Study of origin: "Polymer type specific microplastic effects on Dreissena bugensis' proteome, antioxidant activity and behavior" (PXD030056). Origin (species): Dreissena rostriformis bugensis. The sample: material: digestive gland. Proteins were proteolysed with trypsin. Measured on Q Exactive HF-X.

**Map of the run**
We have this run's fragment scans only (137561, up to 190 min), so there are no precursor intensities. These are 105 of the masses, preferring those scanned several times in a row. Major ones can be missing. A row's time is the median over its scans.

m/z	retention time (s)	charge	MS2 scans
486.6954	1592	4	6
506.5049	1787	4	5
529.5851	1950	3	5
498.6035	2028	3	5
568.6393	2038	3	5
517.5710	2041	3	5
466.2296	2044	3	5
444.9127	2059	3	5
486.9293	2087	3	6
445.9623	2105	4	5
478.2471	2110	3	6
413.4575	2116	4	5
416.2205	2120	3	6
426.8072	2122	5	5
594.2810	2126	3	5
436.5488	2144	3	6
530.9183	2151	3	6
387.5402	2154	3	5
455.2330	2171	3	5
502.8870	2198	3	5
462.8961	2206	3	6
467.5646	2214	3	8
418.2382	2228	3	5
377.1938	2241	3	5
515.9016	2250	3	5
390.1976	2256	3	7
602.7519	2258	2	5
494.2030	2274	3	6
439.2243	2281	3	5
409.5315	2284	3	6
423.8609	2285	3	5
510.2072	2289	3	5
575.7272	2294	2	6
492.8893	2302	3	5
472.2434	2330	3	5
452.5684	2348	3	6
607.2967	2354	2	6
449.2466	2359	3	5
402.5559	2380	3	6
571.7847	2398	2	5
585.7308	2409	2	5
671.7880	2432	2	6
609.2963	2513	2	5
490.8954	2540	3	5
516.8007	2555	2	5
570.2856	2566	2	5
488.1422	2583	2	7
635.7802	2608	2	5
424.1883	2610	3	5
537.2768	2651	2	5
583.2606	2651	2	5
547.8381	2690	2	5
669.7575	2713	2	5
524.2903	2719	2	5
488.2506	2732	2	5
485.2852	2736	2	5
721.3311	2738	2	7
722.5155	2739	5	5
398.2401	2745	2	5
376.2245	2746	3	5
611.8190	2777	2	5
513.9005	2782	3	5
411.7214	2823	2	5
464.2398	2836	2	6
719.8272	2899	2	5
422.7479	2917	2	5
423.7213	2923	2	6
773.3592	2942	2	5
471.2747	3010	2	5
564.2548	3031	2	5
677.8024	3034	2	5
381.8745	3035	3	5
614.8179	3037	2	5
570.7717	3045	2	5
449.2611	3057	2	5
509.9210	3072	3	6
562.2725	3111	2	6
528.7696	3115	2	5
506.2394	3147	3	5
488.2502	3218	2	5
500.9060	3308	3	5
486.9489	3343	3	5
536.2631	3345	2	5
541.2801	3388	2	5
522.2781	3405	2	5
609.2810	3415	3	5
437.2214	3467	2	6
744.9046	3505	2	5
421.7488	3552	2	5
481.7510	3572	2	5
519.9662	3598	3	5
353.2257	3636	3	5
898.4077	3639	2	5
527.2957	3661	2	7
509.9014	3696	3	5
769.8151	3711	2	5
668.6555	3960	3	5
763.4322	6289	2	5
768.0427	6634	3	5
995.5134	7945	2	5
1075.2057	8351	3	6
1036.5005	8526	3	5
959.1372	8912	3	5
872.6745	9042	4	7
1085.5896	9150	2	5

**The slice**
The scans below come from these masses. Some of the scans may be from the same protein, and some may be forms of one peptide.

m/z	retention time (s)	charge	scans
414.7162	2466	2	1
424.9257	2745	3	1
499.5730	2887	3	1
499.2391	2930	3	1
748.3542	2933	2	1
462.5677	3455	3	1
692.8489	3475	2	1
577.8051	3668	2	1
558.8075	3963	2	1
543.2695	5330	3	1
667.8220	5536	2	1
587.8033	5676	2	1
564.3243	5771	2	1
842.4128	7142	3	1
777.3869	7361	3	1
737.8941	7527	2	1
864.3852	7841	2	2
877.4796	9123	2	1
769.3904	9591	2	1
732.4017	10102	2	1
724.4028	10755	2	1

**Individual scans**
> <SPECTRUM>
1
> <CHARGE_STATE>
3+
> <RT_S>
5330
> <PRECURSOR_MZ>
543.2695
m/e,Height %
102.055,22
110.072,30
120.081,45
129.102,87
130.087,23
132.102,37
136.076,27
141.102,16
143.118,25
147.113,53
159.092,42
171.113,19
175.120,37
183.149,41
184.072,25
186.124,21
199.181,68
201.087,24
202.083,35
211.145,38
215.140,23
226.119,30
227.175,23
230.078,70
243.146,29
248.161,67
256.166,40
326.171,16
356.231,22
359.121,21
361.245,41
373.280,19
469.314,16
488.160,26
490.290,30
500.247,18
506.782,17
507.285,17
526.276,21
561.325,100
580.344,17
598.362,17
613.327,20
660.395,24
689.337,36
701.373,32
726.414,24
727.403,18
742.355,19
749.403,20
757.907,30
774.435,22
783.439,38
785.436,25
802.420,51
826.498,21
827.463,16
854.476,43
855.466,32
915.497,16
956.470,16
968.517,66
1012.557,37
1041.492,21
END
Hits:
1. GGNSNWPILYHVDR (prob. 0.90)
From: Acyl-coenzyme A thioesterase 8 (DPMN_126256, A0A9D4JTS4, Dreissena polymorpha)
Marked peaks:
175.120: y1
526.276: y4
689.337: y5
802.420: y6
915.497: y7
1012.557: y8
506.782: y8²⁺
110.072: immonium H
136.076: immonium Y
159.092: immonium W
507.285: y8²⁺ M+1
Apparently also in the isolation window: LLDRLDGANVAELTK (3+), giving y1 147.113, b2 227.175, y2 248.161, y3 361.245, y4 490.290, y5 561.325, y6 660.395, b6 726.414, y7 774.435, b7 783.439, b8 854.476, b9 968.517

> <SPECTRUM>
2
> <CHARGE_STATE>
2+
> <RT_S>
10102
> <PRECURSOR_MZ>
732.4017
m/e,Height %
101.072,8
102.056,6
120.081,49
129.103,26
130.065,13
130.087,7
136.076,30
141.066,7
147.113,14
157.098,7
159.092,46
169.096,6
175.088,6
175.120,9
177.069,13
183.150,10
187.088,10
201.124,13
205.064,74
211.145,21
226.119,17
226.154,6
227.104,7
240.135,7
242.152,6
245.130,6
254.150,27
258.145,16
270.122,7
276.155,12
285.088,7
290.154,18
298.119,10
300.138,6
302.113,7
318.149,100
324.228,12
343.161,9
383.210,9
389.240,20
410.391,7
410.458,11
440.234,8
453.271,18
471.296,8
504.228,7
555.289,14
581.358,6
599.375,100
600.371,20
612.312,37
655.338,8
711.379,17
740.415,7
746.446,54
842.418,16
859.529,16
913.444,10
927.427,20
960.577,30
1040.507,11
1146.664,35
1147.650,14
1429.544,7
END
Hits:
1. M[+15.9949]GLWTIFPLLEK (prob. 0.99)
From: Fringe-like glycosyltransferase domain-containing protein (DPMN_009185, A0A9D4RZW8, Dreissena polymorpha)
Marked peaks:
147.113: y1
276.155: y2
389.240: y3
599.375: y5
746.446: y6
859.529: y7
960.577: y8
1146.664: y9
205.064: b2
318.149: b3
504.228: b4
129.103: y1-H2O
130.087: y1-NH3
258.145: y2-H2O
141.066: b2-CH4SO
254.150: b3-CH4SO
300.138: b3-H2O
177.069: a2
290.154: a3
183.150: int PL-CO
211.145: int PL
245.130: int FP
324.228: int PLL
453.271: int PLLE
471.296: int IFPL
102.056: immonium E
120.081: immonium F
159.092: immonium W

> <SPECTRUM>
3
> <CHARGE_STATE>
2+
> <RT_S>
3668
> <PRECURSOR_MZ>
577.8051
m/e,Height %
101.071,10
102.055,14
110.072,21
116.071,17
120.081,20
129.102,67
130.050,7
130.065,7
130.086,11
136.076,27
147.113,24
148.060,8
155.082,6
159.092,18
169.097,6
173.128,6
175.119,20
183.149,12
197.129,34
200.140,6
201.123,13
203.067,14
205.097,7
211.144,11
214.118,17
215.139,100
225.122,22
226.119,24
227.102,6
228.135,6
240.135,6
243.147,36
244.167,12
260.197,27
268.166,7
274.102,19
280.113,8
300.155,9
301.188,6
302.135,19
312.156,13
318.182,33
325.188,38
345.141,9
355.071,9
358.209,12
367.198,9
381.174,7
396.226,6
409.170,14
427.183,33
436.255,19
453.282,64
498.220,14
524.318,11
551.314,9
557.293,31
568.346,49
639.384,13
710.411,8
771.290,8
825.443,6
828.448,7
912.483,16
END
Hits: no confident match

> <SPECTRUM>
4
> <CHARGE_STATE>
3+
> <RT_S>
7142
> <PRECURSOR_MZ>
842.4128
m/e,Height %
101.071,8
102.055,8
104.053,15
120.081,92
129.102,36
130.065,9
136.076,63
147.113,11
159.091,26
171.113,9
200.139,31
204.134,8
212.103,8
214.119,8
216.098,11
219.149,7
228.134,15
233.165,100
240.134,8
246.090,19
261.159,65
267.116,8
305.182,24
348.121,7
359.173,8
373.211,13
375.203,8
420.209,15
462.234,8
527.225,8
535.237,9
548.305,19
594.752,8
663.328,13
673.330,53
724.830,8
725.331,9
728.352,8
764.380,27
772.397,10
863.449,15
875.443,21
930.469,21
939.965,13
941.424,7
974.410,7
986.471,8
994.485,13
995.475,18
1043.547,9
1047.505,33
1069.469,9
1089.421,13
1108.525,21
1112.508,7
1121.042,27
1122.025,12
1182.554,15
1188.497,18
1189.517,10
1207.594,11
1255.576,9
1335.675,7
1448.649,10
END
Hits:
1. TGPFAEHSNQLWNISAVPNWEK (prob. 0.90)
From: Serine/threonine-protein phosphatase 2A activator (DPMN_151366, A0A9D4J6E6, Dreissena polymorpha)
Marked peaks:
147.113: y1
462.234: y3
673.330: y5
772.397: y6
930.469: y8
1043.547: y9
1069.469: b10
535.237: b10²⁺
1182.554: b11
129.102: y1-H2O
663.328: y11-H2O²⁺
228.134: a3
527.225: int PNWE
101.071: immonium Q
102.055: immonium E
120.081: immonium F
159.091: immonium W

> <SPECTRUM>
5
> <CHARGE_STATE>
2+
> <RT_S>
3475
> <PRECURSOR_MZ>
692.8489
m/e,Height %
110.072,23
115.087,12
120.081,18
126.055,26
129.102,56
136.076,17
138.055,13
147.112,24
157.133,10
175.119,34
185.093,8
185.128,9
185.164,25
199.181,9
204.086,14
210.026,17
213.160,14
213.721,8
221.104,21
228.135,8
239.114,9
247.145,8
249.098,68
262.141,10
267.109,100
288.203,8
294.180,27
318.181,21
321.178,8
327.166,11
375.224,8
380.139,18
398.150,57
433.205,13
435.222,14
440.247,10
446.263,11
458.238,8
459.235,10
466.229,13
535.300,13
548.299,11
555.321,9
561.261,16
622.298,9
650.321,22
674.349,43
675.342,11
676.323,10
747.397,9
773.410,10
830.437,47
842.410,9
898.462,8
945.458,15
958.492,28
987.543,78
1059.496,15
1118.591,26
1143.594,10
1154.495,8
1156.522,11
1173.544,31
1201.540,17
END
Hits:
1. EHMPTQLLNSSK (prob. 0.99)
From: TROVE domain-containing protein (DPMN_110371, A0A9D4KCI8, Dreissena polymorpha)
Marked peaks:
147.112: y1
321.178: y3
435.222: y4
548.299: y5
987.543: y9
1118.591: y10
267.109: b2
398.150: b3
129.102: y1-H2O
249.098: b2-H2O
380.139: b3-H2O
239.114: a2
327.166: int PTQ
440.247: int PTQL
110.072: immonium H
Apparently also in the isolation window: VLNNDGVIQEER (2+), giving y1 175.119, b2 213.160, y3 433.205, y4 561.261, y5 674.349, y6 773.410, y7 830.437, y8 945.458, y10 1173.544

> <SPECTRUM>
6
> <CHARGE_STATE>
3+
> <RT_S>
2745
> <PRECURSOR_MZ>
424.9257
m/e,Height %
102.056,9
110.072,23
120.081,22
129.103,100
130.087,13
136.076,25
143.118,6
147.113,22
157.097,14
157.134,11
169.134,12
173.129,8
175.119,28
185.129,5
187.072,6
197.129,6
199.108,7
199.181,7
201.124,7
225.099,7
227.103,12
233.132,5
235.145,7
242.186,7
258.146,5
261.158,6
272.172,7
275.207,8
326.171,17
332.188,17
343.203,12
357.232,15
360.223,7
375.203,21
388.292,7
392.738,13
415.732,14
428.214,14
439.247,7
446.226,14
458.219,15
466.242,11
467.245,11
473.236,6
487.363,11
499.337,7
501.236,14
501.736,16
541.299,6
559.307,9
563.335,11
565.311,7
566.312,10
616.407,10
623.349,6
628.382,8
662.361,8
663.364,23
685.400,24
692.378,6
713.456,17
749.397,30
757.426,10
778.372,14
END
Hits:
1. KTDTLPEVLKK with an M+1 precursor (prob. 0.99)
From: TROVE domain-containing protein (DPMN_110371, A0A9D4KCI8, Dreissena polymorpha)
Marked peaks:
147.113: y1
275.207: y2
388.292: y3
487.363: y4
616.407: y5
713.456: y6
357.232: y6²⁺
446.226: b4
559.307: b5
563.335: b10²⁺
129.103: y1-H2O
130.087: y1-NH3
428.214: b4-H2O
541.299: b5-H2O
102.056: immonium E

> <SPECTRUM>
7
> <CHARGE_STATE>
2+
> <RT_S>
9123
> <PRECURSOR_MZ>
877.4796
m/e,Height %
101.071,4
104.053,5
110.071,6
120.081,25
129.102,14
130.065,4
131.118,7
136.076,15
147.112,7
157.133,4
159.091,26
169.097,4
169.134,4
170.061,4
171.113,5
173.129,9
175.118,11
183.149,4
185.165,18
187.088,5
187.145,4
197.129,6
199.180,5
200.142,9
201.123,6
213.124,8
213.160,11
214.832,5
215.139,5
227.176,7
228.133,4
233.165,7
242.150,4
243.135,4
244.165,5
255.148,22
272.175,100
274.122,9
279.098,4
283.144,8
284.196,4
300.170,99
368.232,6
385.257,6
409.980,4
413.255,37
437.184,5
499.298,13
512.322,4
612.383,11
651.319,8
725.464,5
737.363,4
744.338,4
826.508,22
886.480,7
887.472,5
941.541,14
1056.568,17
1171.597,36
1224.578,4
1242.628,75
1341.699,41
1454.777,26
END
Hits:
1. WLLVADDDTLINIPR (prob. 0.99)
From: Fringe-like glycosyltransferase domain-containing protein (DPMN_009185, A0A9D4RZW8, Dreissena polymorpha)
Marked peaks:
175.118: y1
272.175: y2
385.257: y3
499.298: y4
612.383: y5
725.464: y6
826.508: y7
941.541: y8
1056.568: y9
1171.597: y10
1242.628: y11
1341.699: y12
1454.777: y13
300.170: b2
413.255: b3
512.322: b4
255.148: y2-NH3
368.232: y3-NH3
171.113: int VA
185.165: int LV-CO
187.145: int TL-CO
197.129: int TL-H2O
199.180: int LL-CO
213.160: int LV
215.139: int TL
227.176: int LL
228.133: int IN
284.196: int LVA
159.091: immonium W

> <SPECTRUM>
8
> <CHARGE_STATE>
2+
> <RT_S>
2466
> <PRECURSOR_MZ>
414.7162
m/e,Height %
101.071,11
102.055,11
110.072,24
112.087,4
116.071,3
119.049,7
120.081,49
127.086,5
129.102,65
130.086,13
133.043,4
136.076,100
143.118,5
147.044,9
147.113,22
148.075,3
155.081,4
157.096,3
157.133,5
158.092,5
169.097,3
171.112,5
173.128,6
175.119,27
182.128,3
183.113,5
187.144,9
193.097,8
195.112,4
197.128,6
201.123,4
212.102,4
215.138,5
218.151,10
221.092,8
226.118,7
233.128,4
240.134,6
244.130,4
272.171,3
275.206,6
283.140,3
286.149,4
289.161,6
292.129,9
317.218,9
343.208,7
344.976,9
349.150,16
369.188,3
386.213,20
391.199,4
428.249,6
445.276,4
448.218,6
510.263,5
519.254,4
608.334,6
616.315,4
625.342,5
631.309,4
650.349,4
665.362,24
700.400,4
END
Hits:
1. YGYQVAK (prob. 0.95)
From: Fringe-like glycosyltransferase domain-containing protein (DPMN_009185, A0A9D4RZW8, Dreissena polymorpha)
Marked peaks:
147.113: y1
218.151: y2
317.218: y3
445.276: y4
608.334: y5
665.362: y6
221.092: b2
129.102: y1-H2O
130.086: y1-NH3
201.123: y2-NH3
428.249: y4-NH3
193.097: a2
349.150: int GYQ
391.199: int YQV
448.218: int GYQV
101.071: immonium Q
136.076: immonium Y

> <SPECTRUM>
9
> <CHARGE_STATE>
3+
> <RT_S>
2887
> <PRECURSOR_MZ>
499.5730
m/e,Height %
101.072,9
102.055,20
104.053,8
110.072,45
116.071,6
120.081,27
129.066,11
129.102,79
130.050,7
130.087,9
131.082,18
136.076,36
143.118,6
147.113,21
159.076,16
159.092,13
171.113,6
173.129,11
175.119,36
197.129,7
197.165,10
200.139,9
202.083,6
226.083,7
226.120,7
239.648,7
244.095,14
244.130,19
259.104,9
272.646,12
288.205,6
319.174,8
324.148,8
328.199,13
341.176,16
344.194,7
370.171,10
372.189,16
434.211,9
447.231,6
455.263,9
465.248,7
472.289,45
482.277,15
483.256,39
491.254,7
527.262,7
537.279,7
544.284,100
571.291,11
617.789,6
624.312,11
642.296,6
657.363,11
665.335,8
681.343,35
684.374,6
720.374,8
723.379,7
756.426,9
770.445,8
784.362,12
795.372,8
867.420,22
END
Hits:
1. ASNENLWHPQGSR with an M+1 precursor (prob. 0.98)
From: Acyl-coenzyme A thioesterase 8 (DPMN_126256, A0A9D4JTS4, Dreissena polymorpha)
Marked peaks:
175.119: y1
319.174: y3
447.231: y4
544.284: y5
272.646: y5²⁺
681.343: y6
341.176: y6²⁺
867.420: y7
434.211: y7²⁺
159.076: b2
617.789: b11²⁺
527.262: y5-NH3
131.082: a2
370.171: int PQGS
101.072: immonium Q
102.055: immonium E
110.072: immonium H
159.092: immonium W

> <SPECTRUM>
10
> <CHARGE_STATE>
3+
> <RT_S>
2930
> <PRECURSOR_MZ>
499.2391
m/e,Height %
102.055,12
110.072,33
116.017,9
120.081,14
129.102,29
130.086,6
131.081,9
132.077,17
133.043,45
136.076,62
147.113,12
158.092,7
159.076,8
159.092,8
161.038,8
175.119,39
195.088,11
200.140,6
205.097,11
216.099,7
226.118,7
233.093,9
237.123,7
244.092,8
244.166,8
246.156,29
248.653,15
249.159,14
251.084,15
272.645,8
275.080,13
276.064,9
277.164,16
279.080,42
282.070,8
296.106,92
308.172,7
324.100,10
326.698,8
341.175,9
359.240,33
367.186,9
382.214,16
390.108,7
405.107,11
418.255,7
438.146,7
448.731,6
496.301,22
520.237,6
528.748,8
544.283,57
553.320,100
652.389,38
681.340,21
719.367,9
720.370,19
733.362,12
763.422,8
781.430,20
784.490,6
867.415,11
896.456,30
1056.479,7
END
Hits:
1. ASNENLWHPQGSR (prob. 0.90)
From: Acyl-coenzyme A thioesterase 8 (DPMN_126256, A0A9D4JTS4, Dreissena polymorpha)
Marked peaks:
175.119: y1
544.283: y5
272.645: y5²⁺
681.340: y6
341.175: y6²⁺
867.415: y7
159.076: b2
158.092: y1-NH3
131.081: a2
102.055: immonium E
110.072: immonium H
159.092: immonium W

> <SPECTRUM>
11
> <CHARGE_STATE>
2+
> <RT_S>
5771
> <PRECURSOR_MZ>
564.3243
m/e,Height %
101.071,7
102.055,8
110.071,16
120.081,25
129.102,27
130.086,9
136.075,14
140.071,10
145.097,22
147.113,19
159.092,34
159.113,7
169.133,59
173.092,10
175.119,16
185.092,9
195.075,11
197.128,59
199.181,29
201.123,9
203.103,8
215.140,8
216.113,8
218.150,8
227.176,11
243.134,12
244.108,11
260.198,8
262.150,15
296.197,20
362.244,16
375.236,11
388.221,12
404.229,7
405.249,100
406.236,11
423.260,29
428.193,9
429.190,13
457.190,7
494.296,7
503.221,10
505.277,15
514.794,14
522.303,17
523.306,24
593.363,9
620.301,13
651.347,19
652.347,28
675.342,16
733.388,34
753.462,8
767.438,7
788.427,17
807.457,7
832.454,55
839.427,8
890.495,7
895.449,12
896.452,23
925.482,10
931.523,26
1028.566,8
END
Hits:
1. VPVVLDTWAK (prob. 0.99)
From: Fringe-like glycosyltransferase domain-containing protein (DPMN_009185, A0A9D4RZW8, Dreissena polymorpha)
Marked peaks:
147.113: y1
218.150: y2
404.229: y3
505.277: y4
620.301: y5
733.388: y6
832.454: y7
931.523: y8
514.794: y9²⁺
197.128: b2
296.197: b3
129.102: y1-H2O
130.086: y1-NH3
201.123: y2-NH3
169.133: a2
159.092: immonium W

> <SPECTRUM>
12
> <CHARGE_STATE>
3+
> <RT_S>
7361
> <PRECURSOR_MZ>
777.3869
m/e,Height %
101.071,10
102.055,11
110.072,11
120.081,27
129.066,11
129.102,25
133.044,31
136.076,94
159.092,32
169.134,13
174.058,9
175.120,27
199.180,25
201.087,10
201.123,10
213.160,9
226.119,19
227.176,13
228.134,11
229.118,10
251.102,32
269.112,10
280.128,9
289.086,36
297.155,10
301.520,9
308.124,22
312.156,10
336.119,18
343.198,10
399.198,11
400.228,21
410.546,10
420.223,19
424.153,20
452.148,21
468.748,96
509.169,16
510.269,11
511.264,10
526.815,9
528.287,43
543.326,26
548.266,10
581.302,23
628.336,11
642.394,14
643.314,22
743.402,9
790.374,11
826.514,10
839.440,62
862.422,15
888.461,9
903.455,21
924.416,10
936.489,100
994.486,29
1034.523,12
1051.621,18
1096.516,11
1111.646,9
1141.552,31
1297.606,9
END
Hits:
1. LLDTLDSYIAEC[+57.0215]PPVDQPQR (prob. 0.90)
From: a variant or close relative of Serine/threonine-protein phosphatase 2A activator (DPMN_151366, A0A9D4J6E6, Dreissena polymorpha)
Marked peaks:
175.120: y1
400.228: y3
528.287: y4
643.314: y5
839.440: y7
420.223: y7²⁺
936.489: y8
468.748: y8²⁺
1096.516: y9
227.176: b2
1034.523: b9
511.264: y4-NH3
903.455: b8-H2O
199.180: a2
201.087: int AE
201.123: int LD-CO
226.119: int QP
229.118: int LD
251.102: int SY
312.156: int PVD
101.071: immonium Q
102.055: immonium E
133.044: immonium C(cam)
136.076: immonium Y

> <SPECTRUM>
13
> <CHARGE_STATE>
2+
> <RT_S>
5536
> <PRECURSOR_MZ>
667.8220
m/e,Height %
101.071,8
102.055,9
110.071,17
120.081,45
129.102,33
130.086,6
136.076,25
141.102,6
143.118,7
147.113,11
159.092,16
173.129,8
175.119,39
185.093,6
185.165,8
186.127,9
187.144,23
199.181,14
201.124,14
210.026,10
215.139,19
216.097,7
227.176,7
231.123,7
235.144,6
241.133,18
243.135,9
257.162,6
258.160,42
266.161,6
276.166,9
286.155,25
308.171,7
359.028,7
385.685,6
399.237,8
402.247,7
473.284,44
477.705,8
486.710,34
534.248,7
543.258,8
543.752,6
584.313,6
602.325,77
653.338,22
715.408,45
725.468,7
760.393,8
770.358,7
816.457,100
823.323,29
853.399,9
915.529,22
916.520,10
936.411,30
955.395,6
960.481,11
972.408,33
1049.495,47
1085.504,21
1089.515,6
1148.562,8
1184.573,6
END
Hits:
1. WVLVC[+71.0371]EEETR (prob. 0.70)
2. none of these (prob. 0.30)
From: Fringe-like glycosyltransferase domain-containing protein (DPMN_009185, A0A9D4RZW8, Dreissena polymorpha), if the peptide is right
Marked peaks:
175.119: y1
276.166: y2
534.248: y4
936.411: y7
1049.495: y8
1148.562: y9
286.155: b2
399.237: b3
258.160: a2
102.055: immonium E
159.092: immonium W

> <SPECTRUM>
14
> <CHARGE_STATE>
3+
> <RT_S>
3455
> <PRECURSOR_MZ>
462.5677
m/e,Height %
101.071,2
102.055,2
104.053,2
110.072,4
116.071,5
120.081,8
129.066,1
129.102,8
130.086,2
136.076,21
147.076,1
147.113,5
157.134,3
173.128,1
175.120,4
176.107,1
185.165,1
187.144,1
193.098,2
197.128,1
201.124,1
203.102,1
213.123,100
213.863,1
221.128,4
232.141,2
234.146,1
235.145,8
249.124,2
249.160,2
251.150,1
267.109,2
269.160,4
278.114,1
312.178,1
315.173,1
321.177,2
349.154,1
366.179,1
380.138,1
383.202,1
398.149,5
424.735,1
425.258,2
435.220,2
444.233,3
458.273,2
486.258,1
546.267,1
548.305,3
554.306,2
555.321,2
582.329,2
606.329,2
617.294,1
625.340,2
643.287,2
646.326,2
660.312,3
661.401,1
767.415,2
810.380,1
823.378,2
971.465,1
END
Hits:
1. EHMPTQLLNSSK with an M+1 precursor (prob. 0.90)
From: TROVE domain-containing protein (DPMN_110371, A0A9D4KCI8, Dreissena polymorpha)
Marked peaks:
147.113: y1
234.146: y2
321.177: y3
435.220: y4
548.305: y5
267.109: b2
398.149: b3
129.102: y1-H2O
130.086: y1-NH3
380.138: b3-H2O
102.055: a1
101.071: immonium Q
104.053: immonium M
110.072: immonium H

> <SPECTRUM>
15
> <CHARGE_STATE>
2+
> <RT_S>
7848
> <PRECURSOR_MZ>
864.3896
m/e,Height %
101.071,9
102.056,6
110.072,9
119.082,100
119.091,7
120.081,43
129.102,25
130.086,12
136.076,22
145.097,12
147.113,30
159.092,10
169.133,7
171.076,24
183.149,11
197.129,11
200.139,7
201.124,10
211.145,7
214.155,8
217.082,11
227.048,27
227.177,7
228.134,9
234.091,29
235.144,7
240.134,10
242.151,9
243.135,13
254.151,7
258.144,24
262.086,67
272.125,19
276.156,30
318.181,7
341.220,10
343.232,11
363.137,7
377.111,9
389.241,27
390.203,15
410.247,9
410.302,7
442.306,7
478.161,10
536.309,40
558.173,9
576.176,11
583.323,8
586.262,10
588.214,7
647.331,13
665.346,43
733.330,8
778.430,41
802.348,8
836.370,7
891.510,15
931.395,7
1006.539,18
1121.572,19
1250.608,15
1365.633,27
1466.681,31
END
Hits:
1. TC[+57.0215]TDEDDIIEFIEK (prob. 0.99)
From: TROVE domain-containing protein (DPMN_110371, A0A9D4KCI8, Dreissena polymorpha)
Marked peaks:
147.113: y1
276.156: y2
389.241: y3
536.309: y4
665.346: y5
778.430: y6
891.510: y7
1006.539: y8
1121.572: y9
1250.608: y10
1365.633: y11
1466.681: y12
262.086: b2
363.137: b3
478.161: b4
129.102: y1-H2O
130.086: y1-NH3
258.144: y2-H2O
647.331: y5-H2O
234.091: a2
217.082: int TD
227.177: int II
243.135: int IE
377.111: int C[+57.0215]TD
390.203: int IEF
102.056: immonium E
120.081: immonium F

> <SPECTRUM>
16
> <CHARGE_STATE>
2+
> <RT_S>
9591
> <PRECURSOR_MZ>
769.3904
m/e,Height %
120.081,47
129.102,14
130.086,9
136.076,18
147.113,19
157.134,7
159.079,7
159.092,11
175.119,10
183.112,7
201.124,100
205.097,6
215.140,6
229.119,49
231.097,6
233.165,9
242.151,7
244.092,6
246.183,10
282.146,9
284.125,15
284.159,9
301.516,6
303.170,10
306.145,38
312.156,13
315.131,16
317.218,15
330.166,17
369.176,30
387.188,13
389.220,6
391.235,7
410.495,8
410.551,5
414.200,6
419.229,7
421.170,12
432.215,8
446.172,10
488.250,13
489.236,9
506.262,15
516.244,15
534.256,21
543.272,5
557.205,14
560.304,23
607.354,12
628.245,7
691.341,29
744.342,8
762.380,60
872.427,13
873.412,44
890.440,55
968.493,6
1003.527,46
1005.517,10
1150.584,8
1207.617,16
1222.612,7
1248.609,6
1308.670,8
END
Hits:
1. DLTGFIQAMNEAVK with an M+1 precursor (prob. 0.99)
From: Serine/threonine-protein phosphatase 2A activator (DPMN_151366, A0A9D4J6E6, Dreissena polymorpha)
Marked peaks:
147.113: y1
246.183: y2
317.218: y3
560.304: y5
691.341: y6
762.380: y7
890.440: y8
1003.527: y9
1150.584: y10
1207.617: y11
1308.670: y12
229.119: b2
330.166: b3
387.188: b4
534.256: b5
129.102: y1-H2O
130.086: y1-NH3
872.427: y8-H2O
873.412: y8-NH3
312.156: b3-H2O
369.176: b4-H2O
516.244: b5-H2O
201.124: a2
506.262: a5
205.097: int GF
215.140: int LT
242.151: int IQ
244.092: int NE
306.145: int TGF
315.131: int NEA
389.220: int FIQ
414.200: int NEAV
419.229: int LTGF
446.172: int AMNE
120.081: immonium F

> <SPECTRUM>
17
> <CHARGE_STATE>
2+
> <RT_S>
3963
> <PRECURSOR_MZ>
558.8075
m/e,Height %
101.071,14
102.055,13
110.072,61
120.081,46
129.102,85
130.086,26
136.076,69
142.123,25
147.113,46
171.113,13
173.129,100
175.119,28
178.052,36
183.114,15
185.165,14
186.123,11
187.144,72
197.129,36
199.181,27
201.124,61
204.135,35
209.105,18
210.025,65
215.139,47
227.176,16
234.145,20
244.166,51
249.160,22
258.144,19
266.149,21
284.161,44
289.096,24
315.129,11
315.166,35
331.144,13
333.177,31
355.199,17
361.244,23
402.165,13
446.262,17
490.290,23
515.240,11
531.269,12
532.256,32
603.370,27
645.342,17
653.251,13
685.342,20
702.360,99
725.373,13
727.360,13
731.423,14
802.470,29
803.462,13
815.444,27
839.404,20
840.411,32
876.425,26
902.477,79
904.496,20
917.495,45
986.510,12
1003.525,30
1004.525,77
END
Hits:
1. ITSLGLC[+57.0215]QPK (prob. 0.99)
From: TROVE domain-containing protein (DPMN_110371, A0A9D4KCI8, Dreissena polymorpha)
Marked peaks:
147.113: y1
244.166: y2
532.256: y4
645.342: y5
702.360: y6
815.444: y7
902.477: y8
1003.525: y9
215.139: b2
129.102: y1-H2O
130.086: y1-NH3
355.199: y3-NH3
197.129: b2-H2O
284.161: b3-H2O
187.144: a2
258.144: int SLG
331.144: int GLC[+57.0215]
101.071: immonium Q

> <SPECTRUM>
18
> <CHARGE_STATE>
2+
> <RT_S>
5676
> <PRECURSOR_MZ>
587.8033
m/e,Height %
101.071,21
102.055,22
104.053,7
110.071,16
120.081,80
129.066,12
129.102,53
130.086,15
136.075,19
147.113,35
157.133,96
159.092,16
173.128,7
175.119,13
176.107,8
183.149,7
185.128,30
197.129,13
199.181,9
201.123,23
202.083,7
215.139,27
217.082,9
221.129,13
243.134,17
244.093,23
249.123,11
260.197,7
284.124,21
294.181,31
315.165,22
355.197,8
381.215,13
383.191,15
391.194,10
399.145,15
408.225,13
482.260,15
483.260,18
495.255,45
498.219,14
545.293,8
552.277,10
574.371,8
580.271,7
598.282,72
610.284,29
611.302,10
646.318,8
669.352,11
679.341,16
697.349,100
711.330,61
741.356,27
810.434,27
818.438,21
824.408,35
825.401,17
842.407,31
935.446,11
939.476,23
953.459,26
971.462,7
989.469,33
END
Hits:
1. AIFTMQTSFK with an M+1 precursor (prob. 0.99)
From: Acyl-coenzyme A thioesterase 8 (DPMN_126256, A0A9D4JTS4, Dreissena polymorpha)
Marked peaks:
147.113: y1
294.181: y2
381.215: y3
482.260: y4
741.356: y6
842.407: y7
989.469: y8
185.128: b2
129.102: y1-H2O
130.086: y1-NH3
971.462: y8-H2O
157.133: a2
101.071: immonium Q
104.053: immonium M
120.081: immonium F

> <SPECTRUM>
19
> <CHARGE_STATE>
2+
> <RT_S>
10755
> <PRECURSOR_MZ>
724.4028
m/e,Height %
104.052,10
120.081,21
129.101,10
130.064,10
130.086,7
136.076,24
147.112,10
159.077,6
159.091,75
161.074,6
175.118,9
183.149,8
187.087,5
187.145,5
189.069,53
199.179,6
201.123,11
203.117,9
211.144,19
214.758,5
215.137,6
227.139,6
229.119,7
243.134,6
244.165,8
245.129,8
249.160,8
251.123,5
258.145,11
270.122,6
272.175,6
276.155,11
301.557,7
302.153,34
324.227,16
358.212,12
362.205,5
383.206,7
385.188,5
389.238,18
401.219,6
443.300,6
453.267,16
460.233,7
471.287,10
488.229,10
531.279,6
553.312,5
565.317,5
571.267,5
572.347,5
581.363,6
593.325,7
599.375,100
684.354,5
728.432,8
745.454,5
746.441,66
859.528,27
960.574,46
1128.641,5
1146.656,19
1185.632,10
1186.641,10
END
Compared with scan 2, the neutral mass is about 16.00 Da lighter. The peaks in common include scan 2's y1, y2, y3, y5, y6, y7, y8 and y9. Shifted by that mass: that scan's b2 to 189.069, b3 to 302.153, b4 to 488.229.
Hits:
1. MGLWTIFPLLEK (prob. 0.99)
From: Fringe-like glycosyltransferase domain-containing protein (DPMN_009185, A0A9D4RZW8, Dreissena polymorpha)
Marked peaks:
147.112: y1
276.155: y2
389.238: y3
599.375: y5
746.441: y6
859.528: y7
960.574: y8
1146.656: y9
189.069: b2
302.153: b3
488.229: b4
129.101: y1-H2O
130.086: y1-NH3
258.145: y2-H2O
581.363: y5-H2O
728.432: y6-H2O
1128.641: y9-H2O
565.317: y9-NH3²⁺
571.267: b5-H2O
684.354: b6-H2O
161.074: a2
183.149: int PL-CO
187.145: int TI-CO
211.144: int PL
215.137: int TI
243.134: int LE
245.129: int FP
324.227: int PLL
358.212: int IFP
362.205: int TIF
383.206: int LWT-H2O
401.219: int LWT
453.267: int PLLE
104.052: immonium M
120.081: immonium F
159.091: immonium W

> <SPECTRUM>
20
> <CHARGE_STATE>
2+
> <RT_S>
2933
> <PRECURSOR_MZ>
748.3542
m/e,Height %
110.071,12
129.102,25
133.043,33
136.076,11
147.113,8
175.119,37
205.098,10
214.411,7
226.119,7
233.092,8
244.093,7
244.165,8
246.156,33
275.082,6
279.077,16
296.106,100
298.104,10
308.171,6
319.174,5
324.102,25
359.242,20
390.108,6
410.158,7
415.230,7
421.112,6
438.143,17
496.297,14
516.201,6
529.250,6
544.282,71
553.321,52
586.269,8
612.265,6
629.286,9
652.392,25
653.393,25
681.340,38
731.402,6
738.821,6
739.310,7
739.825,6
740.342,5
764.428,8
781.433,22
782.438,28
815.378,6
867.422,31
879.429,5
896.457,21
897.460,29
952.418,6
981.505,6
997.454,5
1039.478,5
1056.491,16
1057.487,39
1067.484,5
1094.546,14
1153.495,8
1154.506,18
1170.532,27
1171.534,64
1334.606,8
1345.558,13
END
Same neutral mass as scan 10, in a different charge state and at about the same time. Recurring here: that scan's y1, y5, y6 and y7.
Hits:
1. ASNENLWHPQGSR (prob. 0.99)
From: Acyl-coenzyme A thioesterase 8 (DPMN_126256, A0A9D4JTS4, Dreissena polymorpha)
Marked peaks:
175.119: y1
319.174: y3
544.282: y5
681.340: y6
867.422: y7
1094.546: y9
516.201: b5
629.286: b6
815.378: b7
952.418: b8
612.265: b6-NH3
110.071: immonium H

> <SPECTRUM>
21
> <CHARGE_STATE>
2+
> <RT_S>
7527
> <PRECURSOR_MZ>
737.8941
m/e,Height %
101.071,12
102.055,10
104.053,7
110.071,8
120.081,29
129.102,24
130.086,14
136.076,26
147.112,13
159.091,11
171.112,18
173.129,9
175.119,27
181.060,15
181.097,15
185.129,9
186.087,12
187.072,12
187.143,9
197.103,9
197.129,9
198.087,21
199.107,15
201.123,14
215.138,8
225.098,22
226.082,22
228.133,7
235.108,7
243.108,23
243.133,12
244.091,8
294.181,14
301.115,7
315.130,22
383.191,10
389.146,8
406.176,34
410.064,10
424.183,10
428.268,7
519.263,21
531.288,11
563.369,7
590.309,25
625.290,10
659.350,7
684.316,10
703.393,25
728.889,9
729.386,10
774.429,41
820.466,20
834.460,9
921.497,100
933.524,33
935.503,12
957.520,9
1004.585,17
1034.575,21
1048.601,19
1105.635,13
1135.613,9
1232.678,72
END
Hits:
1. QNPTIFALALC[+57.0215]AR (prob. 0.99)
From: TROVE domain-containing protein (DPMN_110371, A0A9D4KCI8, Dreissena polymorpha)
Marked peaks:
175.119: y1
519.263: y4
590.309: y5
703.393: y6
774.429: y7
921.497: y8
1034.575: y9
1135.613: y10
1232.678: y11
243.108: b2
225.098: b2-H2O
226.082: b2-NH3
424.183: b4-NH3
101.071: a1
728.889: parent-H2O²⁺
729.386: parent-NH3²⁺
171.112: int PT-CO
181.097: int PT-H2O
185.129: int AL
187.143: int TI-CO
197.129: int TI-H2O
199.107: int PT
215.138: int TI
120.081: immonium F

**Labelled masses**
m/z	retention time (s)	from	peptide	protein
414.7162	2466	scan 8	YGYQVAK	Fringe-like glycosyltransferase domain-containing protein (A0A9D4RZW8)
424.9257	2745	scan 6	KTDTLPEVLKK with an M+1 precursor	TROVE domain-containing protein (A0A9D4KCI8)
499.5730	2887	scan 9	ASNENLWHPQGSR with an M+1 precursor	Acyl-coenzyme A thioesterase 8 (A0A9D4JTS4)
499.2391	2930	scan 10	ASNENLWHPQGSR	Acyl-coenzyme A thioesterase 8 (A0A9D4JTS4)
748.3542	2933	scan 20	ASNENLWHPQGSR	Acyl-coenzyme A thioesterase 8 (A0A9D4JTS4)
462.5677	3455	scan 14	EHMPTQLLNSSK with an M+1 precursor	TROVE domain-containing protein (A0A9D4KCI8)
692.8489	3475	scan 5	EHMPTQLLNSSK	TROVE domain-containing protein (A0A9D4KCI8)
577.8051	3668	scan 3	unknown	-
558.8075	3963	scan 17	ITSLGLC[+57.0215]QPK	TROVE domain-containing protein (A0A9D4KCI8)
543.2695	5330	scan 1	GGNSNWPILYHVDR	Acyl-coenzyme A thioesterase 8 (A0A9D4JTS4)
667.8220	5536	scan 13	WVLVC[+71.0371]EEETR (uncertain)	Fringe-like glycosyltransferase domain-containing protein (A0A9D4RZW8), if the peptide is right
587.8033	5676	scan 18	AIFTMQTSFK with an M+1 precursor	Acyl-coenzyme A thioesterase 8 (A0A9D4JTS4)
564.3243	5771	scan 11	VPVVLDTWAK	Fringe-like glycosyltransferase domain-containing protein (A0A9D4RZW8)
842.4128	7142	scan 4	TGPFAEHSNQLWNISAVPNWEK	Serine/threonine-protein phosphatase 2A activator (A0A9D4J6E6)
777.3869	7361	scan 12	LLDTLDSYIAEC[+57.0215]PPVDQPQR	a variant or close relative of Serine/threonine-protein phosphatase 2A activator (A0A9D4J6E6)
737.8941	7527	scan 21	QNPTIFALALC[+57.0215]AR	TROVE domain-containing protein (A0A9D4KCI8)
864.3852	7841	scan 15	TC[+57.0215]TDEDDIIEFIEK	TROVE domain-containing protein (A0A9D4KCI8)
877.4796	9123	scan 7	WLLVADDDTLINIPR	Fringe-like glycosyltransferase domain-containing protein (A0A9D4RZW8)
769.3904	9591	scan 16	DLTGFIQAMNEAVK with an M+1 precursor	Serine/threonine-protein phosphatase 2A activator (A0A9D4J6E6)
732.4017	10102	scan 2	M[+15.9949]GLWTIFPLLEK	Fringe-like glycosyltransferase domain-containing protein (A0A9D4RZW8)
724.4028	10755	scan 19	MGLWTIFPLLEK	Fringe-like glycosyltransferase domain-containing protein (A0A9D4RZW8)

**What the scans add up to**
- Scans 1, 9, 10, 18 and 20: 3 peptides of Acyl-coenzyme A thioesterase 8 (DPMN_126256, A0A9D4JTS4, Dreissena polymorpha). These scans cover residues 34-46, 81-94 and 114-123 of its 310 residues.
- Scans 2, 7, 8, 11 and 19: 4 peptides of Fringe-like glycosyltransferase domain-containing protein (DPMN_009185, A0A9D4RZW8, Dreissena polymorpha). These scans cover residues 84-95, 258-267, 319-333 and 353-359 of its 472 residues. Scan 13 may belong here too.
- Scans 4, 12 and 16: 3 peptides of Serine/threonine-protein phosphatase 2A activator (DPMN_151366, A0A9D4J6E6, Dreissena polymorpha) or of its close relatives.
- Scans 5, 6, 14, 15, 17 and 21: 5 peptides of TROVE domain-containing protein (DPMN_110371, A0A9D4KCI8, Dreissena polymorpha). These scans cover residues 128-140, 278-291, 297-308, 329-338 and 468-478 of its 581 residues.